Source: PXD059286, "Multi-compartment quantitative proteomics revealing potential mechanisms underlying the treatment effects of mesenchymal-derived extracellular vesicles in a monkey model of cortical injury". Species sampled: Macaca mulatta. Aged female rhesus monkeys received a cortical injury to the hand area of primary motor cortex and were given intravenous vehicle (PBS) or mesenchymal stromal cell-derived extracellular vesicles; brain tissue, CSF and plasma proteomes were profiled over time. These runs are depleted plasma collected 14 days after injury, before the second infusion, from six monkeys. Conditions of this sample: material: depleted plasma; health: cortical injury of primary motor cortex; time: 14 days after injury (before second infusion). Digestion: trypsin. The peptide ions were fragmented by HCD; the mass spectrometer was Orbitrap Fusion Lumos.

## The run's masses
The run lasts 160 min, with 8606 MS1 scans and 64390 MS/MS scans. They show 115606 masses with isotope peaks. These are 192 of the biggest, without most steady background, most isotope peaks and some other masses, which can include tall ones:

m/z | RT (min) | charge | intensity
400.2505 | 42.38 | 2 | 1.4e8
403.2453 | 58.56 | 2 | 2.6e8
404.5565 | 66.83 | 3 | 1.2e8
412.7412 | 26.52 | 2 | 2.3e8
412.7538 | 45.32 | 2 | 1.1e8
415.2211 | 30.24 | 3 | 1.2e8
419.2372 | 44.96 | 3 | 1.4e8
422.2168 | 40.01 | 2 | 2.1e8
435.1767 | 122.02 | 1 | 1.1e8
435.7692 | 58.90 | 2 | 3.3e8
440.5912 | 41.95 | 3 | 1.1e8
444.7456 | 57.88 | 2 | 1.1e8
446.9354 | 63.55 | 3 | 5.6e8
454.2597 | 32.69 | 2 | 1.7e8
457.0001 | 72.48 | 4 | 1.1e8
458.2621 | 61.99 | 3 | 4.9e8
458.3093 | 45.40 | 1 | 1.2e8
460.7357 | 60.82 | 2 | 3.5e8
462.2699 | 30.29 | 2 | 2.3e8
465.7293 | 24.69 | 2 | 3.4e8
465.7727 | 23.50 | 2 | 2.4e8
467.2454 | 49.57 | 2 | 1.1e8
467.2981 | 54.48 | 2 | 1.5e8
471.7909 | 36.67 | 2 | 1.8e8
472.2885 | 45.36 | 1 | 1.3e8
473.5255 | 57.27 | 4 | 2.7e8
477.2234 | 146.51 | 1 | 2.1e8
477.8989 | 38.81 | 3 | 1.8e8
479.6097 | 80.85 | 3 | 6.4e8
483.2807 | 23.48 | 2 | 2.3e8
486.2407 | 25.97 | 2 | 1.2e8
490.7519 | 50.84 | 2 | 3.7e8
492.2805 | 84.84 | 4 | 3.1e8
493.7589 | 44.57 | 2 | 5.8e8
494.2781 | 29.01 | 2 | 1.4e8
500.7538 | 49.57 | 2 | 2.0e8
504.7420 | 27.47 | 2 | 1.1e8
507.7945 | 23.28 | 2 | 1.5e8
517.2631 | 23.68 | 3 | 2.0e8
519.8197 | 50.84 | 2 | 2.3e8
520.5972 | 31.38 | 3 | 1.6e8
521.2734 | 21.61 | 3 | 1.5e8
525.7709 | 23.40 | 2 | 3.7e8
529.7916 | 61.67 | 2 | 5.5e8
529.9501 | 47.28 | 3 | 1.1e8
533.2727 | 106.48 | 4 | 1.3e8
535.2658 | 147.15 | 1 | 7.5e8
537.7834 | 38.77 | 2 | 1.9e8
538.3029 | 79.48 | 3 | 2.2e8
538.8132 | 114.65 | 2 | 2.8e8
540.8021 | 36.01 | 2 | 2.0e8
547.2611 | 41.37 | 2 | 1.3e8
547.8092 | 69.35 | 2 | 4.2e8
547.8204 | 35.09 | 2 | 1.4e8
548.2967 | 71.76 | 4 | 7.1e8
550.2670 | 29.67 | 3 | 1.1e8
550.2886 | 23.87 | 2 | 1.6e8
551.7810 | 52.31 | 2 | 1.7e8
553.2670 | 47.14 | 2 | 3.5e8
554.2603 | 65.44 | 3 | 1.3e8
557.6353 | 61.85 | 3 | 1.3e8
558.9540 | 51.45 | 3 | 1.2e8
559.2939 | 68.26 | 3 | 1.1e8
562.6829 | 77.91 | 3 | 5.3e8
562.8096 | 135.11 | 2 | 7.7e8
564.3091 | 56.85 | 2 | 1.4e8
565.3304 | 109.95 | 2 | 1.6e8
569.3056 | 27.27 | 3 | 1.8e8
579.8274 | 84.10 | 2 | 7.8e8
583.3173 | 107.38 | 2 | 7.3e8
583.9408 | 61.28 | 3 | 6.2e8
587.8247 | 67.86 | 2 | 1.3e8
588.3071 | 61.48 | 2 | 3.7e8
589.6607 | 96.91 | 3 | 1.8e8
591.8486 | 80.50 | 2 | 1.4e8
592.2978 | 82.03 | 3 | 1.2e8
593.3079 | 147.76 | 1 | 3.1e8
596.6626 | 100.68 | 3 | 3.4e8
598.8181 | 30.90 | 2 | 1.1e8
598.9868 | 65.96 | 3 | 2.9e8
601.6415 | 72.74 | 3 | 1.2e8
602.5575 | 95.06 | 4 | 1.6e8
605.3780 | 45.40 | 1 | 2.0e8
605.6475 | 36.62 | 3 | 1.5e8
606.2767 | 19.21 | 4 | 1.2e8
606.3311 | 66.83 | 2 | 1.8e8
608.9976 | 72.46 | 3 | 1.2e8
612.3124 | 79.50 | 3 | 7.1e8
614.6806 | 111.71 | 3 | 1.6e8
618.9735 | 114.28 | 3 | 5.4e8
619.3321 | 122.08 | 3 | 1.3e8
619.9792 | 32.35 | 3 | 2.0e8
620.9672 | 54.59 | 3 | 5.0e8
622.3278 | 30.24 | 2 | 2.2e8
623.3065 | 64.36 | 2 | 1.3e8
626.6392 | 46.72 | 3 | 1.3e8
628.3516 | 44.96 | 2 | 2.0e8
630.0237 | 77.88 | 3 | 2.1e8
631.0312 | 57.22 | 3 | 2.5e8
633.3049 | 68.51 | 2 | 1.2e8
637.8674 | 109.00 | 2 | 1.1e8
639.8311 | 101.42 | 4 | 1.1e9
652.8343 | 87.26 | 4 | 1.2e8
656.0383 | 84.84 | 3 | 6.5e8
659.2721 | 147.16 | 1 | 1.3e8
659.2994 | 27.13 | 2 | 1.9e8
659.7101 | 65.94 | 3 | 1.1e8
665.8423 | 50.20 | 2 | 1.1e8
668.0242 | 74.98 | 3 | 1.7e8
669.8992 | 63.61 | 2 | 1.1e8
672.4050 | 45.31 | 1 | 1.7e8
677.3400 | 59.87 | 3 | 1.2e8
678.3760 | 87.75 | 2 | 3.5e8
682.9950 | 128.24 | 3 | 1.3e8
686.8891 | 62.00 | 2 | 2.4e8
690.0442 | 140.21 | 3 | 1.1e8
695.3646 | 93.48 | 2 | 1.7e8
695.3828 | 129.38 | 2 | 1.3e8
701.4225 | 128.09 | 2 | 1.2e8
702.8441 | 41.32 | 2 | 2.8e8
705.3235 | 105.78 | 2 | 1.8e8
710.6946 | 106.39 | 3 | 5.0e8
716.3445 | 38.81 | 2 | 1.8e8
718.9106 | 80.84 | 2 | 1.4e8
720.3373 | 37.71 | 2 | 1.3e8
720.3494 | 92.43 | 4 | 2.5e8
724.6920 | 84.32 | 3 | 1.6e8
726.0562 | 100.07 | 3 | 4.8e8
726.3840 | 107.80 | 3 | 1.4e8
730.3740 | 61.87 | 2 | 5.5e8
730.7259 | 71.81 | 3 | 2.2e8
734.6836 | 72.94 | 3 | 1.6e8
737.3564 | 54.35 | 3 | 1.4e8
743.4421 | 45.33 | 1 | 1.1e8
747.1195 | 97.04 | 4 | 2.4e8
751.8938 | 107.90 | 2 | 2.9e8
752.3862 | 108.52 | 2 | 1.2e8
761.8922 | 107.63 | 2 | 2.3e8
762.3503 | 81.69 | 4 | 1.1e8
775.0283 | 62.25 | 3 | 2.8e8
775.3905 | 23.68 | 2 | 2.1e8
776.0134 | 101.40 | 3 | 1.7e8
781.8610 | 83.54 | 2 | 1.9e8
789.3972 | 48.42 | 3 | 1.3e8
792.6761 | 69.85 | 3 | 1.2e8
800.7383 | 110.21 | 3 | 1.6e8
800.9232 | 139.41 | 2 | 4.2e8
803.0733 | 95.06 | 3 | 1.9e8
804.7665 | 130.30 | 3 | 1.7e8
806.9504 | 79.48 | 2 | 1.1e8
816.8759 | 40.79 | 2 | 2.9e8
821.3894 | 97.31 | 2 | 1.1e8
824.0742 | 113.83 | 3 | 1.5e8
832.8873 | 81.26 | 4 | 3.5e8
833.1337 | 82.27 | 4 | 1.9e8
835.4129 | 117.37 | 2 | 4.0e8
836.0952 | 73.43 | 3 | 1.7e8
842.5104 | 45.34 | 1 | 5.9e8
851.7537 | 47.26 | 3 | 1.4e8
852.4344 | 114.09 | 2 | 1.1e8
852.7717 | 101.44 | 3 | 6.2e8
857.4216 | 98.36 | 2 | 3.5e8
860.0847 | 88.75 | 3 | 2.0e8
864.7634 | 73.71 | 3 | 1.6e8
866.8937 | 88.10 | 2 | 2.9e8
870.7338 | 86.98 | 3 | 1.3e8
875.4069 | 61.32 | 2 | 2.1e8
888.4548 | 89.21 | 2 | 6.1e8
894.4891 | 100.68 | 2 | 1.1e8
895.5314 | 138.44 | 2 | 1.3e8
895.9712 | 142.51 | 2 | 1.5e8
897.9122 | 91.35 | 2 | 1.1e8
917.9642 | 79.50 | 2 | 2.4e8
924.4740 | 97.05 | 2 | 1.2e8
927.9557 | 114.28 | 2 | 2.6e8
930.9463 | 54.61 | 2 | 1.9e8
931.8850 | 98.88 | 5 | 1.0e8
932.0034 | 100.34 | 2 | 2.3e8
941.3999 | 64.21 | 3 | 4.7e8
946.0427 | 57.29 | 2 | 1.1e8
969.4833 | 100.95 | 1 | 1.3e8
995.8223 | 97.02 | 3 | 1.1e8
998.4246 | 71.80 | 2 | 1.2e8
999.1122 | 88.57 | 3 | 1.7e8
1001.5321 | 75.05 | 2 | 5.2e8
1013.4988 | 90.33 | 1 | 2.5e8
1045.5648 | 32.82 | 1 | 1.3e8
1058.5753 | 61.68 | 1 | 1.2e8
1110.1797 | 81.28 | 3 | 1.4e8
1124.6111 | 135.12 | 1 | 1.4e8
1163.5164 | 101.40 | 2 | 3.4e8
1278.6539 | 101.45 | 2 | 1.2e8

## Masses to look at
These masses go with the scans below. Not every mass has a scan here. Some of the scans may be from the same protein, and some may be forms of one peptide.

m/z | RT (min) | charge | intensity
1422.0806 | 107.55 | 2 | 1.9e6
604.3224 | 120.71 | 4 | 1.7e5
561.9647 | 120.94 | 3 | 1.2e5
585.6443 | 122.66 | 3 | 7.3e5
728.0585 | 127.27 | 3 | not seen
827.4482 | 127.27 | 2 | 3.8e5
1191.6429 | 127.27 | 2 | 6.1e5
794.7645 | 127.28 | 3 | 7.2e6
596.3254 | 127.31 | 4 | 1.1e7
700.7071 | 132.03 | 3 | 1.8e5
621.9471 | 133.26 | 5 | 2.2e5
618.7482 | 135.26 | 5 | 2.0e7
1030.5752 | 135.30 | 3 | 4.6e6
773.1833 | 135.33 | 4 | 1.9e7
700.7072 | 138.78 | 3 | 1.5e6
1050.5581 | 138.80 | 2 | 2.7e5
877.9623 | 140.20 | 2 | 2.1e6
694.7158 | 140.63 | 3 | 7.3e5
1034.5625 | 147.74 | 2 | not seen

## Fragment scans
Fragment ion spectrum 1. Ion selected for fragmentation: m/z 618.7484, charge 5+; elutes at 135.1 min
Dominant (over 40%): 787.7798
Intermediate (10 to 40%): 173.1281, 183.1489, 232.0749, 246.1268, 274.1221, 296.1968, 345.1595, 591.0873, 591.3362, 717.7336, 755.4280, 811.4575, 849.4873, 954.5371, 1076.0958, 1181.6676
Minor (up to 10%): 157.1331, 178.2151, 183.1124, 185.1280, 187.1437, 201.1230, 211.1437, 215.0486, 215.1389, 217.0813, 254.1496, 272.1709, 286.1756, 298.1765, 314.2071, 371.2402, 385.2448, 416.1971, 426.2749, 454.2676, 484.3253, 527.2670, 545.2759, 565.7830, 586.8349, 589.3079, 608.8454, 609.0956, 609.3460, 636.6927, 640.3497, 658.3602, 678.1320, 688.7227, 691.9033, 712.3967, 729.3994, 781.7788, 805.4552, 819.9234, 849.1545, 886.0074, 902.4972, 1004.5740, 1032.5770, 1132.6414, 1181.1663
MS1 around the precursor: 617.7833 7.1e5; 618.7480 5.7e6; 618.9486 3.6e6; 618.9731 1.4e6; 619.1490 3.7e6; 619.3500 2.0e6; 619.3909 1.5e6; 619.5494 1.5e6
Candidate sequences:
1. VTLAC(+57.02)LAPLSGVHFQLWRGEKELLVPR, 0.99
From: Alpha-1-B glycoprotein (A1BG, F7FJQ0)
Explained peaks:
y20 3+ 787.7798
y21 3+ 811.4575
y18 3+ 717.7336
int LAC(+57.02) 345.1595
y18 2+ 1076.0958
b3-H2O 296.1968
int C(+57.02)L-CO 246.1268
y19 3+ 755.4280
y22 3+ iso1 849.4873
y20 2+ iso1 1181.6676
a2 173.1281
y15 2+ 954.5371
int AC(+57.02) 232.0749
int C(+57.02)L 274.1221
int PL-CO 183.1489
b2 201.1230
b5 545.2759
y14 2+ 886.0074
int TL-CO 187.1437
y20 2+ 1181.1663
y22 3+ 849.1545
b2-H2O 183.1124
b6 658.3602
y17 2+ 1032.5770
int TL 215.1389
int LA-CO 157.1331
int PLSGV 454.2676
y19 2+ 1132.6414
y17 3+ 688.7227
y15 3+ 636.6927
b4 385.2448
int PL 211.1437
int LA 185.1280
b6-H2O 640.3497
int AC(+57.02)LA 416.1971
b5-H2O 527.2670
y4 484.3253
y2 272.1709
int PLS 298.1765
y23 3+ 902.4972
int TLA 286.1756
y11 2+ 691.9033
y3 371.2402
b3 314.2071
b7 729.3994

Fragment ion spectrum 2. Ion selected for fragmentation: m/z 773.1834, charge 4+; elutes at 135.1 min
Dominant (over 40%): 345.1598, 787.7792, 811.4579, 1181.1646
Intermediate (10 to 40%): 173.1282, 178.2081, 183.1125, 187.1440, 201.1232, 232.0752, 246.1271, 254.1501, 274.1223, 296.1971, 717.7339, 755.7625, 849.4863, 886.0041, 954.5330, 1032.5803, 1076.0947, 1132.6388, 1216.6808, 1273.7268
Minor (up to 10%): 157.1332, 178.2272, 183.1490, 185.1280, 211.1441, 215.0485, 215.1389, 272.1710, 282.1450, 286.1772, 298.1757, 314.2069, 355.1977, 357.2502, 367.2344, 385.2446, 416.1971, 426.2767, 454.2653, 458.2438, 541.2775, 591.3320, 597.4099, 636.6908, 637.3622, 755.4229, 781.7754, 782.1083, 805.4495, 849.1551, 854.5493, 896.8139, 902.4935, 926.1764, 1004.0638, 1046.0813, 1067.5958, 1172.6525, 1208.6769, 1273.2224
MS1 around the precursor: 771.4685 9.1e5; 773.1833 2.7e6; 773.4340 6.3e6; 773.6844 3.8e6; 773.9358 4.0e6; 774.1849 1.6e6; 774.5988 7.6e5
Same neutral mass as scan 1, at another charge and at about the same time. Shared peaks include scan 1's y18 3+, y19 2+, y19 3+, y20 2+, y20 3+, y21 3+, y22 3+ and y23 3+.
Candidate sequences:
1. VTLAC(+57.02)LAPLSGVHFQLWRGEKELLVPR, 0.99
From: Alpha-1-B glycoprotein (A1BG, F7FJQ0)
Explained peaks:
y20 2+ 1181.1646
y20 3+ 787.7792
int LAC(+57.02) 345.1598
y21 3+ 811.4579
b3-H2O 296.1971
y18 2+ 1076.0947
y21 2+ 1216.6808
y15 2+ 954.5330
b2 201.1232
y17 2+ 1032.5803
int C(+57.02)L-CO 246.1271
b2-H2O 183.1125
int C(+57.02)L 274.1223
a2 173.1282
y19 2+ 1132.6388
int AC(+57.02) 232.0752
y22 2+ iso1 1273.7268
int TL-CO 187.1440
y14 2+ 886.0041
y22 3+ iso1 849.4863
y18 3+ 717.7339
y19 3+ iso1 755.7625
y23 3+ 902.4935
int AC(+57.02)LA 416.1971
b4 385.2446
int TLA 286.1772
y22 2+ 1273.2224
int PL-CO 183.1490
int TL 215.1389
y22 3+ 849.1551
y19 3+ 755.4229
int LA-CO 157.1332
int PLSGV 454.2653
y24 3+ 926.1764
y16 2+ 1004.0638
b4-H2O 367.2344
y5 597.4099
int PL 211.1441
int PLSG 355.1977
y2 272.1710
y15 3+ 636.6908
int LA 185.1280
y20-NH3 2+ 1172.6525
y7 854.5493
b3 314.2069
int PLS 298.1757
int LAC(+57.02)L 458.2438
a4 357.2502

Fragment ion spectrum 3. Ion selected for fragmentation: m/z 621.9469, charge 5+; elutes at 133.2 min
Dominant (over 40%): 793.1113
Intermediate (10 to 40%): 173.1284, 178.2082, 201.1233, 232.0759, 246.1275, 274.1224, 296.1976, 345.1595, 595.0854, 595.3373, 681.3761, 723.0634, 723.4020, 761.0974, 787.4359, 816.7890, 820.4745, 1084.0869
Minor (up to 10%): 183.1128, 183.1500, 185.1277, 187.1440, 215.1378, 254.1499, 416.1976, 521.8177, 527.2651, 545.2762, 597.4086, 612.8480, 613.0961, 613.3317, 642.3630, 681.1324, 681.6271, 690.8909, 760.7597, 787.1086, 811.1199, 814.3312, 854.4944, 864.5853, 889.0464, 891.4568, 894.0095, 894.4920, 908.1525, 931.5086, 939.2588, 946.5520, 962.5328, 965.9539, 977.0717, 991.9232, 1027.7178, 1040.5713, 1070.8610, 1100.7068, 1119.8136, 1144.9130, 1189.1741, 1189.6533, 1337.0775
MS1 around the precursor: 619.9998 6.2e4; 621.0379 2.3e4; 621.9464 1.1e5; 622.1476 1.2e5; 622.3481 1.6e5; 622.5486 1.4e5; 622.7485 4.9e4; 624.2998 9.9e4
Candidate sequences:
1. VTLAC(+57.02)LAPLSGVHFQLW(+15.99)RGEKELLVPR, 0.35
From: Alpha-1-B glycoprotein (A1BG, F7FJQ0), if the peptide is right
Explained peaks:
y20 3+ 793.1113
y21 3+ 816.7890
int LAC(+57.02) 345.1595
y18 3+ iso1 723.4020
b2 201.1233
y13 2+ 820.4745
y19 3+ iso1 761.0974
int C(+57.02)L 274.1224
int C(+57.02)L-CO 246.1275
b3-H2O 296.1976
a2 173.1284
y18 3+ 723.0634
y18 2+ 1084.0869
int AC(+57.02) 232.0759
int TL-CO 187.1440
y22 3+ 854.4944
y17 2+ 1040.5713
y19 3+ 760.7597
y11-H2O 2+ 690.8909
b2-H2O 183.1128
b5 545.2762
int LA 185.1277
y14 2+ 894.0095
int AC(+57.02)LA 416.1976
y15 2+ 962.5328
y20 2+ 1189.1741
y5 597.4086
y24 3+ 931.5086
int TL 215.1378
b5-H2O 527.2651

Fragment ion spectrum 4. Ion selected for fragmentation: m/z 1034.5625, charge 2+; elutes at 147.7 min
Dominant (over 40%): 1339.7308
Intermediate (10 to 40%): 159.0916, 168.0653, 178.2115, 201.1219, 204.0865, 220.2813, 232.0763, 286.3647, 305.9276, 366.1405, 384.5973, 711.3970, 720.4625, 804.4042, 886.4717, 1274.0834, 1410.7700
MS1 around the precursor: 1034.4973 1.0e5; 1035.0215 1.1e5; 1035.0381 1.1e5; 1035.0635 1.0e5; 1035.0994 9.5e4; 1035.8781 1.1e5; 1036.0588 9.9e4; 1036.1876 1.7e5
Candidate sequences:
1. VTLAC(+57.02)LAPLSGVHFQLWR, 0.60
From: Alpha-1-B glycoprotein (A1BG, F7FJQ0), if the peptide is right
Explained peaks:
y11 1339.7308
y12 1410.7700
Imm-W 159.0916
y6 886.4717
b7-H2O 711.3970
b2 201.1219
int AC(+57.02) 232.0763

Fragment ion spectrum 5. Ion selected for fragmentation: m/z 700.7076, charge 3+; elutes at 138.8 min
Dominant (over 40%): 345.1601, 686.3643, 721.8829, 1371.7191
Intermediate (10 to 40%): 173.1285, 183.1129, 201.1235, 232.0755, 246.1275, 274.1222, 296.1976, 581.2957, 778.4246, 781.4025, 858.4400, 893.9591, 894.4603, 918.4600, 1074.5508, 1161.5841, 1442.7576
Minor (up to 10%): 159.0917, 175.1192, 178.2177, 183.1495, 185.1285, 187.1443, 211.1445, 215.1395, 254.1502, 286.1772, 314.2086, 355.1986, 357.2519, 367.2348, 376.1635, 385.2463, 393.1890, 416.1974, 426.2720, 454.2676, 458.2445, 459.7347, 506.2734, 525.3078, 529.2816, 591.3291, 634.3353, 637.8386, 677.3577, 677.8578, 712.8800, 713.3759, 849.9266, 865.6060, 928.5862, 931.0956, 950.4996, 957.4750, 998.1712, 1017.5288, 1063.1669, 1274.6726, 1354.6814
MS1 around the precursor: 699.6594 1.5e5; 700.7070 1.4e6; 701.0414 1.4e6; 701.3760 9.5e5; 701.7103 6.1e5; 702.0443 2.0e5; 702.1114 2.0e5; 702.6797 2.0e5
Against scan 2, the neutral mass is about 989.60 Da lighter. The peaks in common include scan 2's b2, b3 and b4. Shifted by that mass, divided by the ion's charge: scan 2's y15 2+ to 459.7347 (y6 2+ here), y18 2+ to 581.2957 (y9 2+ here), y19 2+ to 637.8386 (y10 2+ here), y20 2+ to 686.3643 (y11 2+ here), y21 2+ to 721.8829 (y12 2+ here).
Candidate sequences:
1. VTLAC(+57.02)LAPLSGVHFQLW(+31.99)R, 0.90
From: Alpha-1-B glycoprotein (A1BG, F7FJQ0)
Explained peaks:
y11 2+ 686.3643
y11 1371.7191
y12 2+ 721.8829
int LAC(+57.02) 345.1601
b3-H2O 296.1976
y6 918.4600
y14 2+ 858.4400
y9 1161.5841
y15 2+ iso1 894.4603
y5 781.4025
y13 2+ 778.4246
b2 201.1235
y8 1074.5508
y9 2+ 581.2957
y15 2+ 893.9591
a2 173.1285
b2-H2O 183.1129
int C(+57.02)L 274.1222
int C(+57.02)L-CO 246.1275
int AC(+57.02) 232.0755
y12 1442.7576
int TL-CO 187.1443
y4 634.3353
int AC(+57.02)LA 416.1974
y10 1274.6726
int PL-CO 183.1495
b4 385.2463
y10 2+ 637.8386
int TL 215.1395
int PLSGV 454.2676
y12-NH3 2+ 713.3759
int TLA 286.1772
y7 1017.5288
y16 2+ 950.4996
int LA 185.1285
y12-H2O 2+ 712.8800
y11-H2O 2+ iso1 677.8578
y3 506.2734
y11-H2O 2+ 677.3577
b4-H2O 367.2348
int LAC(+57.02)L 458.2445
y6 2+ 459.7347
int PLSG 355.1986
int PL 211.1445
a4 357.2519
int PLSGVH 591.3291
y2-NH3 376.1635
y1 175.1192
b3 314.2086
y14-NH3 2+ 849.9266
y2 393.1890
Imm-W 159.0917

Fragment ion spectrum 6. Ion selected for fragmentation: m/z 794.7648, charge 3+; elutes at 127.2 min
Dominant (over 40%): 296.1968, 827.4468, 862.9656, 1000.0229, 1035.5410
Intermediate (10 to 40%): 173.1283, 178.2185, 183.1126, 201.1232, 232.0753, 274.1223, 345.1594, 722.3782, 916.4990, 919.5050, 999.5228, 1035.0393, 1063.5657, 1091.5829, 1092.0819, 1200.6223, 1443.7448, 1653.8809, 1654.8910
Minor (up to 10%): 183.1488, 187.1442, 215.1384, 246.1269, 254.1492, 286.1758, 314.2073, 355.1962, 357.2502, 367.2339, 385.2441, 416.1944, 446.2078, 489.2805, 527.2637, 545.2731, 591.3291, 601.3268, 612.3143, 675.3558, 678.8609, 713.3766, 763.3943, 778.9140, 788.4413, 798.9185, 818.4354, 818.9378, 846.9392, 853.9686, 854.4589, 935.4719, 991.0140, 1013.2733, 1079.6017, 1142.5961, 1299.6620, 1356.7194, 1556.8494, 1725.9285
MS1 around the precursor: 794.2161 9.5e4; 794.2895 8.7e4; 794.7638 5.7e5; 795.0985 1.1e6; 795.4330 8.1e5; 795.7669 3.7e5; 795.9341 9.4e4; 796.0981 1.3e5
Relative to scan 2, the neutral mass is about 707.43 Da lighter. The peaks in common include that scan's b2, b3 and b4. Shifted by that mass, divided by the ion's charge: that scan's y17 2+ to 678.8609 (y11 2+ here), y18 2+ to 722.3782 (y12 2+ here), y19 2+ to 778.9140 (y13 2+ here), y20 2+ to 827.4468 (y14 2+ here), y21 2+ to 862.9656 (y15 2+ here).
Candidate sequences:
1. VTLAC(+57.02)LAPLSGVHFQLWRGEK, 0.99
From: Alpha-1-B glycoprotein (A1BG, F7FJQ0)
Explained peaks:
y14 2+ 827.4468
y15 2+ 862.9656
y17 2+ iso1 1000.0229
y18 2+ iso1 1035.5410
b3-H2O 296.1968
y17 2+ 999.5228
y18 2+ 1035.0393
int LAC(+57.02) 345.1594
y16 2+ 919.5050
y14 iso1 1654.8910
y9 1200.6223
y14 1653.8809
b2 201.1232
b2-H2O 183.1126
a2 173.1283
y19 2+ iso1 1092.0819
y8 1063.5657
y12 1443.7448
int AC(+57.02) 232.0753
y7 916.4990
y12 2+ 722.3782
int C(+57.02)L 274.1223
y19 2+ 1091.5829
b4 385.2441
b16 2+ 854.4589
int C(+57.02)L-CO 246.1269
y14-NH3 2+ 818.9378
y5 675.3558
int TL-CO 187.1442
y11 1356.7194
y6 788.4413
int TL 215.1384
y13 2+ 778.9140
int TLA 286.1758
y17-NH3 2+ 991.0140
y4 489.2805
b4-H2O 367.2339
int AC(+57.02)LA 416.1944
y14-H2O 2+ 818.4354
b3 314.2073
y11 2+ 678.8609
int TLAC(+57.02) 446.2078
a4 357.2502
b5 545.2731
int PLSG 355.1962
b5-H2O 527.2637
y12-H2O 2+ 713.3766

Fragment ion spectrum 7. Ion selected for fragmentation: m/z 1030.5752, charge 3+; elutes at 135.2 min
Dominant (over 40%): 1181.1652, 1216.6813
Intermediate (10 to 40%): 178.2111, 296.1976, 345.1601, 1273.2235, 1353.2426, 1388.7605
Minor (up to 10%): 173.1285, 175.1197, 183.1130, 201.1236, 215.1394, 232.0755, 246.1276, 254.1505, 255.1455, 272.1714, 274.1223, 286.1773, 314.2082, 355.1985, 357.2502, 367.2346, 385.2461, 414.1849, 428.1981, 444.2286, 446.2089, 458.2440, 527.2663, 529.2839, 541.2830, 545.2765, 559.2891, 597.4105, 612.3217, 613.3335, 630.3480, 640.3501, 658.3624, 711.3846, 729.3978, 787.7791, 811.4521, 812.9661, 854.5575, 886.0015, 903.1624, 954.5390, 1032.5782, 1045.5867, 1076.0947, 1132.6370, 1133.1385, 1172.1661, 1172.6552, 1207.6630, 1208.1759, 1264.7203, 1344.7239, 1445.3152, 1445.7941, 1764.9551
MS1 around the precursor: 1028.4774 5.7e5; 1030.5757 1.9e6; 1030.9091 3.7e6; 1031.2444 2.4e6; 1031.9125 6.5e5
The same neutral mass as scan 2, at another charge and at about the same time. Shared peaks include that scan's y14 2+, y15 2+, y17 2+, y18 2+, y19 2+, y20 2+, y21 2+ and y22 2+.
Candidate sequences:
1. VTLAC(+57.02)LAPLSGVHFQLWRGEKELLVPR, 0.99
From: Alpha-1-B glycoprotein (A1BG, F7FJQ0)
Explained peaks:
y20 2+ 1181.1652
y21 2+ 1216.6813
y23 2+ 1353.2426
b3-H2O 296.1976
y22 2+ 1273.2235
int LAC(+57.02) 345.1601
y24 2+ 1388.7605
y20-NH3 2+ 1172.6552
b4 385.2461
y17 2+ 1032.5782
y18 2+ 1076.0947
b2 201.1236
y19 2+ iso1 1133.1385
y2 272.1714
y15 2+ 954.5390
y5 597.4105
b2-H2O 183.1130
y21-NH3 2+ 1208.1759
b6-H2O 640.3501
int AC(+57.02) 232.0755
b6 658.3624
b5 545.2765
int C(+57.02)L-CO 246.1276
b3 314.2082
b5-H2O 527.2663
int TLA 286.1773
b4-H2O 367.2346
int C(+57.02)L 274.1223
y19 2+ 1132.6370
b7 729.3978
b7-H2O 711.3846
int TL 215.1394
y22-NH3 2+ 1264.7203
a2 173.1285
y20-H2O 2+ 1172.1661
int TLAC(+57.02) 446.2089
y23-NH3 2+ 1344.7239
a4 357.2502
int LAC(+57.02)L 458.2440
y14 2+ 886.0015
int PLSG 355.1985
y21-H2O 2+ 1207.6630
y25 2+ 1445.3152
y1 175.1197
y7 854.5575
y2-NH3 255.1455

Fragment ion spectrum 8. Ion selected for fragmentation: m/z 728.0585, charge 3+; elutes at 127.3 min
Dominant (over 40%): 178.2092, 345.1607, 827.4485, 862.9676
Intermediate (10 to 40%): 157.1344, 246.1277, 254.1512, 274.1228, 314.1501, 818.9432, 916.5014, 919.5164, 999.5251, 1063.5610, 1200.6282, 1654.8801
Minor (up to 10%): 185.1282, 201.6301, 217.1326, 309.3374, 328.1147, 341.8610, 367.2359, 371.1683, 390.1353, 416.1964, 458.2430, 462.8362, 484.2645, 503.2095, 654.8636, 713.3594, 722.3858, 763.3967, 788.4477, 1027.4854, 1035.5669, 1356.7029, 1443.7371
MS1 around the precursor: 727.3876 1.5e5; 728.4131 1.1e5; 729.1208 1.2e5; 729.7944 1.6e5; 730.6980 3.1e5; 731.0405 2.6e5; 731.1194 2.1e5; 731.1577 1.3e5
Compared with scan 6, the neutral mass is about 200.12 Da lighter. Recurring here: that scan's y9, y11, y12, y12 2+, y14 2+, y15 2+, y16 2+ and y17 2+. Moved by the same mass: scan 6's b4 to 185.1282 (b2 here), b5 to 345.1607 (b3 here).
Candidate sequences:
1. LAC(+57.02)LAPLSGVHFQLWRGEK, 0.99
From: Alpha-1-B glycoprotein (A1BG, F7FJQ0)
Explained peaks:
y14 2+ 827.4485
b3 345.1607
y15 2+ 862.9676
int C(+57.02)L-CO 246.1277
y17 2+ 999.5251
y16 2+ 919.5164
y7 916.5014
y9 1200.6282
y14-NH3 2+ 818.9432
y8 1063.5610
int C(+57.02)L 274.1228
a2 157.1344
y12 1443.7371
y12 2+ 722.3858
int AC(+57.02)LA 416.1964
b2 185.1282
y11 1356.7029
b4 458.2430
y6 788.4477

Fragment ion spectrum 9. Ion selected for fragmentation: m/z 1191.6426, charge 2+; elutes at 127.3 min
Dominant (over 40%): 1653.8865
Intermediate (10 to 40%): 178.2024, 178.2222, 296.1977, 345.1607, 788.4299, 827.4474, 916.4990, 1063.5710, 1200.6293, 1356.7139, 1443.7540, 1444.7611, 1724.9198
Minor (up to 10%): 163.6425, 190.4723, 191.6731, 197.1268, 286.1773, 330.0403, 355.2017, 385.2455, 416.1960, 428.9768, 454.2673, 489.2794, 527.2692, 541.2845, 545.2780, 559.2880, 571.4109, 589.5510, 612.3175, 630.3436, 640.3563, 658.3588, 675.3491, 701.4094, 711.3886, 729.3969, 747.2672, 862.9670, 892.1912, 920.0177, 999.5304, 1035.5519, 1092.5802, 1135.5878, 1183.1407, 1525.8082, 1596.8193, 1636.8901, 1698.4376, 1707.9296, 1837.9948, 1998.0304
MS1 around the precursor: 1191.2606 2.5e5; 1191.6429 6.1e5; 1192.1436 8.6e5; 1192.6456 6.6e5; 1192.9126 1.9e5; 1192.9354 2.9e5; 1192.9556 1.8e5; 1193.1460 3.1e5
The same neutral mass as scan 6, in a different charge state and at about the same time. The peaks in common include that scan's y8, y9, y11, y12, y14, y14 2+, y15 2+ and y17 2+.
Candidate sequences:
1. VTLAC(+57.02)LAPLSGVHFQLWRGEK, 0.99
From: Alpha-1-B glycoprotein (A1BG, F7FJQ0)
Explained peaks:
y14 1653.8865
y15 1724.9198
y14 2+ 827.4474
y11 1356.7139
b3-H2O 296.1977
y8 1063.5710
y9 1200.6293
y12 iso1 1444.7611
int LAC(+57.02) 345.1607
y12 1443.7540
y7 916.4990
b4 385.2455
b7 729.3969
y17 1998.0304
y5 675.3491
y16 1837.9948
b7-H2O 711.3886
y15 2+ 862.9670
prec-NH3 2+ 1183.1407
b5 545.2780
b16 1707.9296
int PLSGV 454.2673
b6 658.3588
b5-H2O 527.2692
int TLA 286.1773
int AC(+57.02)LA 416.1960
b6-H2O 640.3563
y4 489.2794
y17 2+ 999.5304

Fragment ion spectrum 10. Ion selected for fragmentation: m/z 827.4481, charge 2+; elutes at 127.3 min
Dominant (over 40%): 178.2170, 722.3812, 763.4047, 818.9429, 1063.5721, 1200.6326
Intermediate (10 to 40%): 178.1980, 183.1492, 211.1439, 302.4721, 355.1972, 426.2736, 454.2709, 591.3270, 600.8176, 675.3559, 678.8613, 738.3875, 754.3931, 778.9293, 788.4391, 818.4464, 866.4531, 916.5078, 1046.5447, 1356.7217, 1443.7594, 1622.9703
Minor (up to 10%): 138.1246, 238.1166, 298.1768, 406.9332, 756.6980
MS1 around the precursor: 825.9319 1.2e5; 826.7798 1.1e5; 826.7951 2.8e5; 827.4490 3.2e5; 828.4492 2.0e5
Compared with scan 8, the neutral mass is about 528.27 Da lighter. Shared peaks include that scan's y6, y7, y8, y9, y11, y12 and y12 2+.
Candidate sequences:
1. PLSGVHFQLWRGEK, 0.99
From: Alpha-1-B glycoprotein (A1BG, F7FJQ0)
Explained peaks:
y9 1200.6326
y8 1063.5721
y12 2+ 722.3812
prec-NH3 2+ 818.9429
prec-H2O 2+ 818.4464
a2 183.1492
y12 1443.7594
y7 916.5078
b6 591.3270
y5 675.3559
y6 788.4391
y9 2+ 600.8176
b4 355.1972
a5 426.2736
y13 2+ 778.9293
b8 866.4531
b2 211.1439
b13 2+ 754.3931
y11 2+ 678.8613
b5 454.2709
y11 1356.7217
b7 738.3875
y8-NH3 1046.5447
b3 298.1768

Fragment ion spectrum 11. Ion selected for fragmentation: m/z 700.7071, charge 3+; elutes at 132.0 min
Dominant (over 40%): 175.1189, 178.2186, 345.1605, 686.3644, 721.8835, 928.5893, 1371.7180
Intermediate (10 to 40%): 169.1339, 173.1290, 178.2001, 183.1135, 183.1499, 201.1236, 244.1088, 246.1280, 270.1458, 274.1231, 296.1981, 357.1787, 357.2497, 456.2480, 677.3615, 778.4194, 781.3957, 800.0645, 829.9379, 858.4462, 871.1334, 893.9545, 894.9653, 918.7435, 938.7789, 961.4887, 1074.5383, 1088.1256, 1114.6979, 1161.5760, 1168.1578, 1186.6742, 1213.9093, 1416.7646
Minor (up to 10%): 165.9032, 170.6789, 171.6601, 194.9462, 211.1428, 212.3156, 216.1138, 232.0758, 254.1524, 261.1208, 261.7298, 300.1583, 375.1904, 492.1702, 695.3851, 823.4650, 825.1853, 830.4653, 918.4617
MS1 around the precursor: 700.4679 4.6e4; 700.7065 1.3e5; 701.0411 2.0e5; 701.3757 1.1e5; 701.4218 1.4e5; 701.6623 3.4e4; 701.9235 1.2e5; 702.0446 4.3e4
The same precursor as scan 5, but 7 min earlier. The peaks in common include that scan's y8, y9, y11, y11 2+, y12 2+, y13 2+, y14 2+ and y15 2+.
Candidate sequences:
1. VTLAC(+57.02)LAPLSGVHFQLW(+31.99)R, 0.85
From: Alpha-1-B glycoprotein (A1BG, F7FJQ0)
Explained peaks:
y11 2+ 686.3644
y11 1371.7180
y12 2+ 721.8835
int LAC(+57.02) 345.1605
y1 175.1189
b3-H2O 296.1981
b2 201.1236
b2-H2O 183.1135
y14 2+ 858.4462
y11-H2O 2+ 677.3615
a2 173.1290
y9 1161.5760
y13 2+ 778.4194
y8 1074.5383
y15 2+ 893.9545
y5 781.3957
y6 918.4617

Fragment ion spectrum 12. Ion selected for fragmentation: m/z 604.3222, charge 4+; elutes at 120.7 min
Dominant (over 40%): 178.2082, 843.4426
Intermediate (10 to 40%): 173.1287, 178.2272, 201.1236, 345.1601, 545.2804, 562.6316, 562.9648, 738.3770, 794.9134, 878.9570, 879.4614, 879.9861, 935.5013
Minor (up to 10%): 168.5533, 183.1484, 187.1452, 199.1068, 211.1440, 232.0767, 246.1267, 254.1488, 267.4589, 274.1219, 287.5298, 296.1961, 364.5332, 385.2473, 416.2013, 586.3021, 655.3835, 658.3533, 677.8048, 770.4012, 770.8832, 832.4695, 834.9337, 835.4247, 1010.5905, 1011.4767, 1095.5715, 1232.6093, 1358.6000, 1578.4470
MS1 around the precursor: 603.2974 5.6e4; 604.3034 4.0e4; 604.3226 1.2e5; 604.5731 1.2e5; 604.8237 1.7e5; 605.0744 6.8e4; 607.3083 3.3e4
Candidate sequences:
1. VTLAC(+57.02)LAPLSGVHFQLW(+31.99)RGEK, 0.35
From: Alpha-1-B glycoprotein (A1BG, F7FJQ0), if the peptide is right
Explained peaks:
y14 2+ 843.4426
y12 2+ 738.3770
y14 3+ iso1 562.9648
y15 2+ iso1 879.4614
y15 2+ 878.9570
y14 3+ 562.6316
int LAC(+57.02) 345.1601
y13 2+ 794.9134
b2 201.1236
y16 2+ 935.5013
b5 545.2804
a2 173.1287
int C(+57.02)L-CO 246.1267
b3-H2O 296.1961
y14-NH3 2+ 834.9337
y9 1232.6093
b6 658.3533
int AC(+57.02) 232.0767
y8 1095.5715
b4 385.2473
y15 3+ 586.3021
int C(+57.02)L 274.1219
int PL 211.1440
int PL-CO 183.1484

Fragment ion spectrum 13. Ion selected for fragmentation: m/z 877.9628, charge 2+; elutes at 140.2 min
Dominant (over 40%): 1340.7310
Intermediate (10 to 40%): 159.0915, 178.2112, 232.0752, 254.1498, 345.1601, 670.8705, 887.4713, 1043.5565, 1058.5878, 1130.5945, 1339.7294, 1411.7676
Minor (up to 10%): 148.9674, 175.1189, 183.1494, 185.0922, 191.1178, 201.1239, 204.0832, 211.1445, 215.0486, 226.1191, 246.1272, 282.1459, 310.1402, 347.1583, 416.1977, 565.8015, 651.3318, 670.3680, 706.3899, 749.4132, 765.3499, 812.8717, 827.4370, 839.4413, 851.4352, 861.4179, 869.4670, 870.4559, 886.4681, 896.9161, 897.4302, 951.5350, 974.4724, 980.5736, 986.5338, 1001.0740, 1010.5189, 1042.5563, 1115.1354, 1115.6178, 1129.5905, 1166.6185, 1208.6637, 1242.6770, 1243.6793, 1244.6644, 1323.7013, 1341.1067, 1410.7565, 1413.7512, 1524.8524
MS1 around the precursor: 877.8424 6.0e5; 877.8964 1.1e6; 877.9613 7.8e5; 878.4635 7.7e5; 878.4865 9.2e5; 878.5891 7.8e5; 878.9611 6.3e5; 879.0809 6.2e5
Candidate sequences:
1. AC(+57.02)LAPLSGVHFQLWR, 0.99
From: Alpha-1-B glycoprotein (A1BG, F7FJQ0)
Explained peaks:
b2 232.0752
y11 1339.7294
b3 345.1601
Imm-W 159.0915
y9 1129.5905
y6 886.4681
y11 2+ 670.3680
y1 175.1189
b4 416.1977
y5 749.4132
y8 1042.5563
a2 204.0832
y12 1410.7565
y10 1242.6770

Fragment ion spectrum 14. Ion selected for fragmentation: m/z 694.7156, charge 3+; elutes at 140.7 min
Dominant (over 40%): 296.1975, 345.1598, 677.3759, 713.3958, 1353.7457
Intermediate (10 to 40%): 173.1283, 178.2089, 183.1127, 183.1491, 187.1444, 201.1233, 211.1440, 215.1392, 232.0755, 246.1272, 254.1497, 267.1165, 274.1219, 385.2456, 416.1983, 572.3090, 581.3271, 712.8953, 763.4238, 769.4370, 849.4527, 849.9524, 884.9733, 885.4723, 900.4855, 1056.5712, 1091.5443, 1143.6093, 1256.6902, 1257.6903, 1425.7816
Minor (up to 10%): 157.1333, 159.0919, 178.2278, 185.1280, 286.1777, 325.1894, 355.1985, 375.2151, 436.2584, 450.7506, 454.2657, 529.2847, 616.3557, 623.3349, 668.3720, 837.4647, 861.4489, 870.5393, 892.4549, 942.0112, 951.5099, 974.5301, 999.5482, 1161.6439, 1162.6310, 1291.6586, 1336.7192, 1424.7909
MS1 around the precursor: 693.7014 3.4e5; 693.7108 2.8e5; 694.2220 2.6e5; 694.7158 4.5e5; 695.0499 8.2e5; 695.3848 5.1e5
Compared with scan 11, the neutral mass is about 17.97 Da lighter. Recurring here: that scan's b2. Moved by the same mass: that scan's y5 to 763.4238, y6 to 900.4855, y8 to 1056.5712, y9 to 1143.6093, y11 to 1353.7457.
Candidate sequences:
1. VTLAC(+57.02)LAPLSGVHFQLWR(+14.02), 0.90
From: Alpha-1-B glycoprotein (A1BG, F7FJQ0)
Explained peaks:
y11 2+ 677.3759
y11 1353.7457
int LAC(+57.02) 345.1598
y12 2+ iso1 713.3958
b3-H2O 296.1975
y12 2+ 712.8953
y6 900.4855
y9 1143.6093
b2 201.1233
y14 2+ iso1 849.9524
a2 173.1283
y5 763.4238
y15 2+ iso1 885.4723
int PL-CO 183.1491
b2-H2O 183.1127
y13 2+ 769.4370
y8 1056.5712
int C(+57.02)L 274.1219
int AC(+57.02) 232.0755
int C(+57.02)L-CO 246.1272
int TL-CO 187.1444
y14 2+ 849.4527
y9 2+ 572.3090
y15 2+ 884.9733
int AC(+57.02)LA 416.1983
int PL 211.1440
b4 385.2456
y10 iso1 1257.6903
int TL 215.1392
y10 1256.6902
y12 1424.7909
int TLA 286.1777
y4 616.3557
y11-H2O 2+ 668.3720
y7 999.5482
int PLSG 355.1985
int PLSGV 454.2657
y6 2+ 450.7506
y2 375.2151
int LA-CO 157.1333
y11-NH3 1336.7192
Imm-W 159.0919
int LA 185.1280

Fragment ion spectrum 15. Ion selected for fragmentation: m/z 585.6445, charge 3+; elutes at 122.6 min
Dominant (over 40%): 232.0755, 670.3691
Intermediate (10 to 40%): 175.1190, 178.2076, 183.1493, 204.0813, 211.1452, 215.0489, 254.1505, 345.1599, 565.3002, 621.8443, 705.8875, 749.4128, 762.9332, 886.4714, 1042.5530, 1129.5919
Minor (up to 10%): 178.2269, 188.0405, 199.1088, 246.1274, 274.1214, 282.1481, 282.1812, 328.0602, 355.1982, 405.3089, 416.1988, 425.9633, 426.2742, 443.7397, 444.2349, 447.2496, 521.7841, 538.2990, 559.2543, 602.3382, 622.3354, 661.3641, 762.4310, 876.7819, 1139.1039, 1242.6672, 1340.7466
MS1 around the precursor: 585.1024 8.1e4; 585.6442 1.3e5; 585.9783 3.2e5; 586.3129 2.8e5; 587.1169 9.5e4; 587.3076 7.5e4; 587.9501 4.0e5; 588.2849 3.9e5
Same neutral mass as scan 13, in a different charge state, but 18 min earlier. Recurring here: scan 13's b4, y1, y5, y6, y8, y9, y10 and y11 2+.
Candidate sequences:
1. AC(+57.02)LAPLSGVHFQLWR, 0.99
From: Alpha-1-B glycoprotein (A1BG, F7FJQ0)
Explained peaks:
y11 2+ 670.3691
b2 232.0755
y12 2+ 705.8875
y6 886.4714
y9 1129.5919
b3 345.1599
y9 2+ 565.3002
int PL-CO 183.1493
y8 1042.5530
y5 749.4128
a2 204.0813
y10 2+ 621.8443
y1 175.1190
int PL 211.1452
int C(+57.02)L-CO 246.1274
y10 1242.6672
y4 602.3382
y11-H2O 2+ 661.3641
int C(+57.02)L 274.1214
int LAP 282.1812
int PLSG 355.1982
y6 2+ 443.7397
y8 2+ 521.7841
y13 2+ 762.4310
b4 416.1988

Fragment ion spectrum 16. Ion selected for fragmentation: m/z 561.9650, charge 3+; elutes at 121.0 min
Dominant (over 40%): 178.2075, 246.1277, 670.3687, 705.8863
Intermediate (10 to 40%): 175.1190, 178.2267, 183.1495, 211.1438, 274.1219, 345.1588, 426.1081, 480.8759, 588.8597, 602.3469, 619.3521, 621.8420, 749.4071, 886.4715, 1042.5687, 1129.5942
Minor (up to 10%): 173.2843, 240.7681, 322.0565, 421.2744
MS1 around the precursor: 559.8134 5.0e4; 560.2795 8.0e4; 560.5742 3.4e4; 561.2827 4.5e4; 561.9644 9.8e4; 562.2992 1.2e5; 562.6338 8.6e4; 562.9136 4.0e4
Relative to scan 13, this peptide measures about 71.04 Da lighter. The peaks in common include scan 13's y1, y5, y6, y8, y9 and y11 2+. Moved by the same mass: that scan's b3 to 274.1219 (b2 here), b4 to 345.1588 (b3 here).
Candidate sequences:
1. C(+57.02)LAPLSGVHFQLWR, 0.99
From: Alpha-1-B glycoprotein (A1BG, F7FJQ0)
Explained peaks:
a2 246.1277
y11 2+ 670.3687
y12 2+ 705.8863
b3 345.1588
b2 274.1219
y6 886.4715
y9 1129.5942
y5 749.4071
y8 1042.5687
y10 2+ 621.8420
y4 602.3469
int PL-CO 183.1495
y1 175.1190
int PL 211.1438

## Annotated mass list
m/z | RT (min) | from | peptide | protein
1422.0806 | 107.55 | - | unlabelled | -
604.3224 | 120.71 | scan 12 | VTLAC(+57.02)LAPLSGVHFQLW(+31.99)RGEK (only a guess) | A1BG, if the peptide is right
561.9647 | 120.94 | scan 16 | C(+57.02)LAPLSGVHFQLWR | A1BG
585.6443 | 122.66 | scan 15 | AC(+57.02)LAPLSGVHFQLWR | A1BG
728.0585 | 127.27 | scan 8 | LAC(+57.02)LAPLSGVHFQLWRGEK | A1BG
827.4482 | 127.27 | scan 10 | PLSGVHFQLWRGEK | A1BG
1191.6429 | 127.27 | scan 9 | VTLAC(+57.02)LAPLSGVHFQLWRGEK | A1BG
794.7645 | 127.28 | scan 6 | VTLAC(+57.02)LAPLSGVHFQLWRGEK | A1BG
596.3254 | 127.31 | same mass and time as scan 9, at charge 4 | VTLAC(+57.02)LAPLSGVHFQLWRGEK | A1BG
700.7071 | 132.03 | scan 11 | VTLAC(+57.02)LAPLSGVHFQLW(+31.99)R | A1BG
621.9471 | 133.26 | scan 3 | VTLAC(+57.02)LAPLSGVHFQLW(+15.99)RGEKELLVPR (only a guess) | A1BG, if the peptide is right
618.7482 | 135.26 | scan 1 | VTLAC(+57.02)LAPLSGVHFQLWRGEKELLVPR | A1BG
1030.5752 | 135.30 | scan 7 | VTLAC(+57.02)LAPLSGVHFQLWRGEKELLVPR | A1BG
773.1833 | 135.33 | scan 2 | VTLAC(+57.02)LAPLSGVHFQLWRGEKELLVPR | A1BG
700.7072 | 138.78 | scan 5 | VTLAC(+57.02)LAPLSGVHFQLW(+31.99)R | A1BG
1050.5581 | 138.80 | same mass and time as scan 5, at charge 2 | VTLAC(+57.02)LAPLSGVHFQLW(+31.99)R | A1BG
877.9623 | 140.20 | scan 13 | AC(+57.02)LAPLSGVHFQLWR | A1BG
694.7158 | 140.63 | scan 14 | VTLAC(+57.02)LAPLSGVHFQLWR(+14.02) | A1BG
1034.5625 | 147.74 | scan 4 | VTLAC(+57.02)LAPLSGVHFQLWR (uncertain) | A1BG, if the peptide is right

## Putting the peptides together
- Scans 1, 2, 5, 6, 7, 8, 9, 10, 11, 13, 14, 15 and 16: 7 peptides of Alpha-1-B glycoprotein (A1BG, F7FJQ0). These scans cover residues 276-302 of its 549 residues. Scans 3, 4 and 12 may belong here too.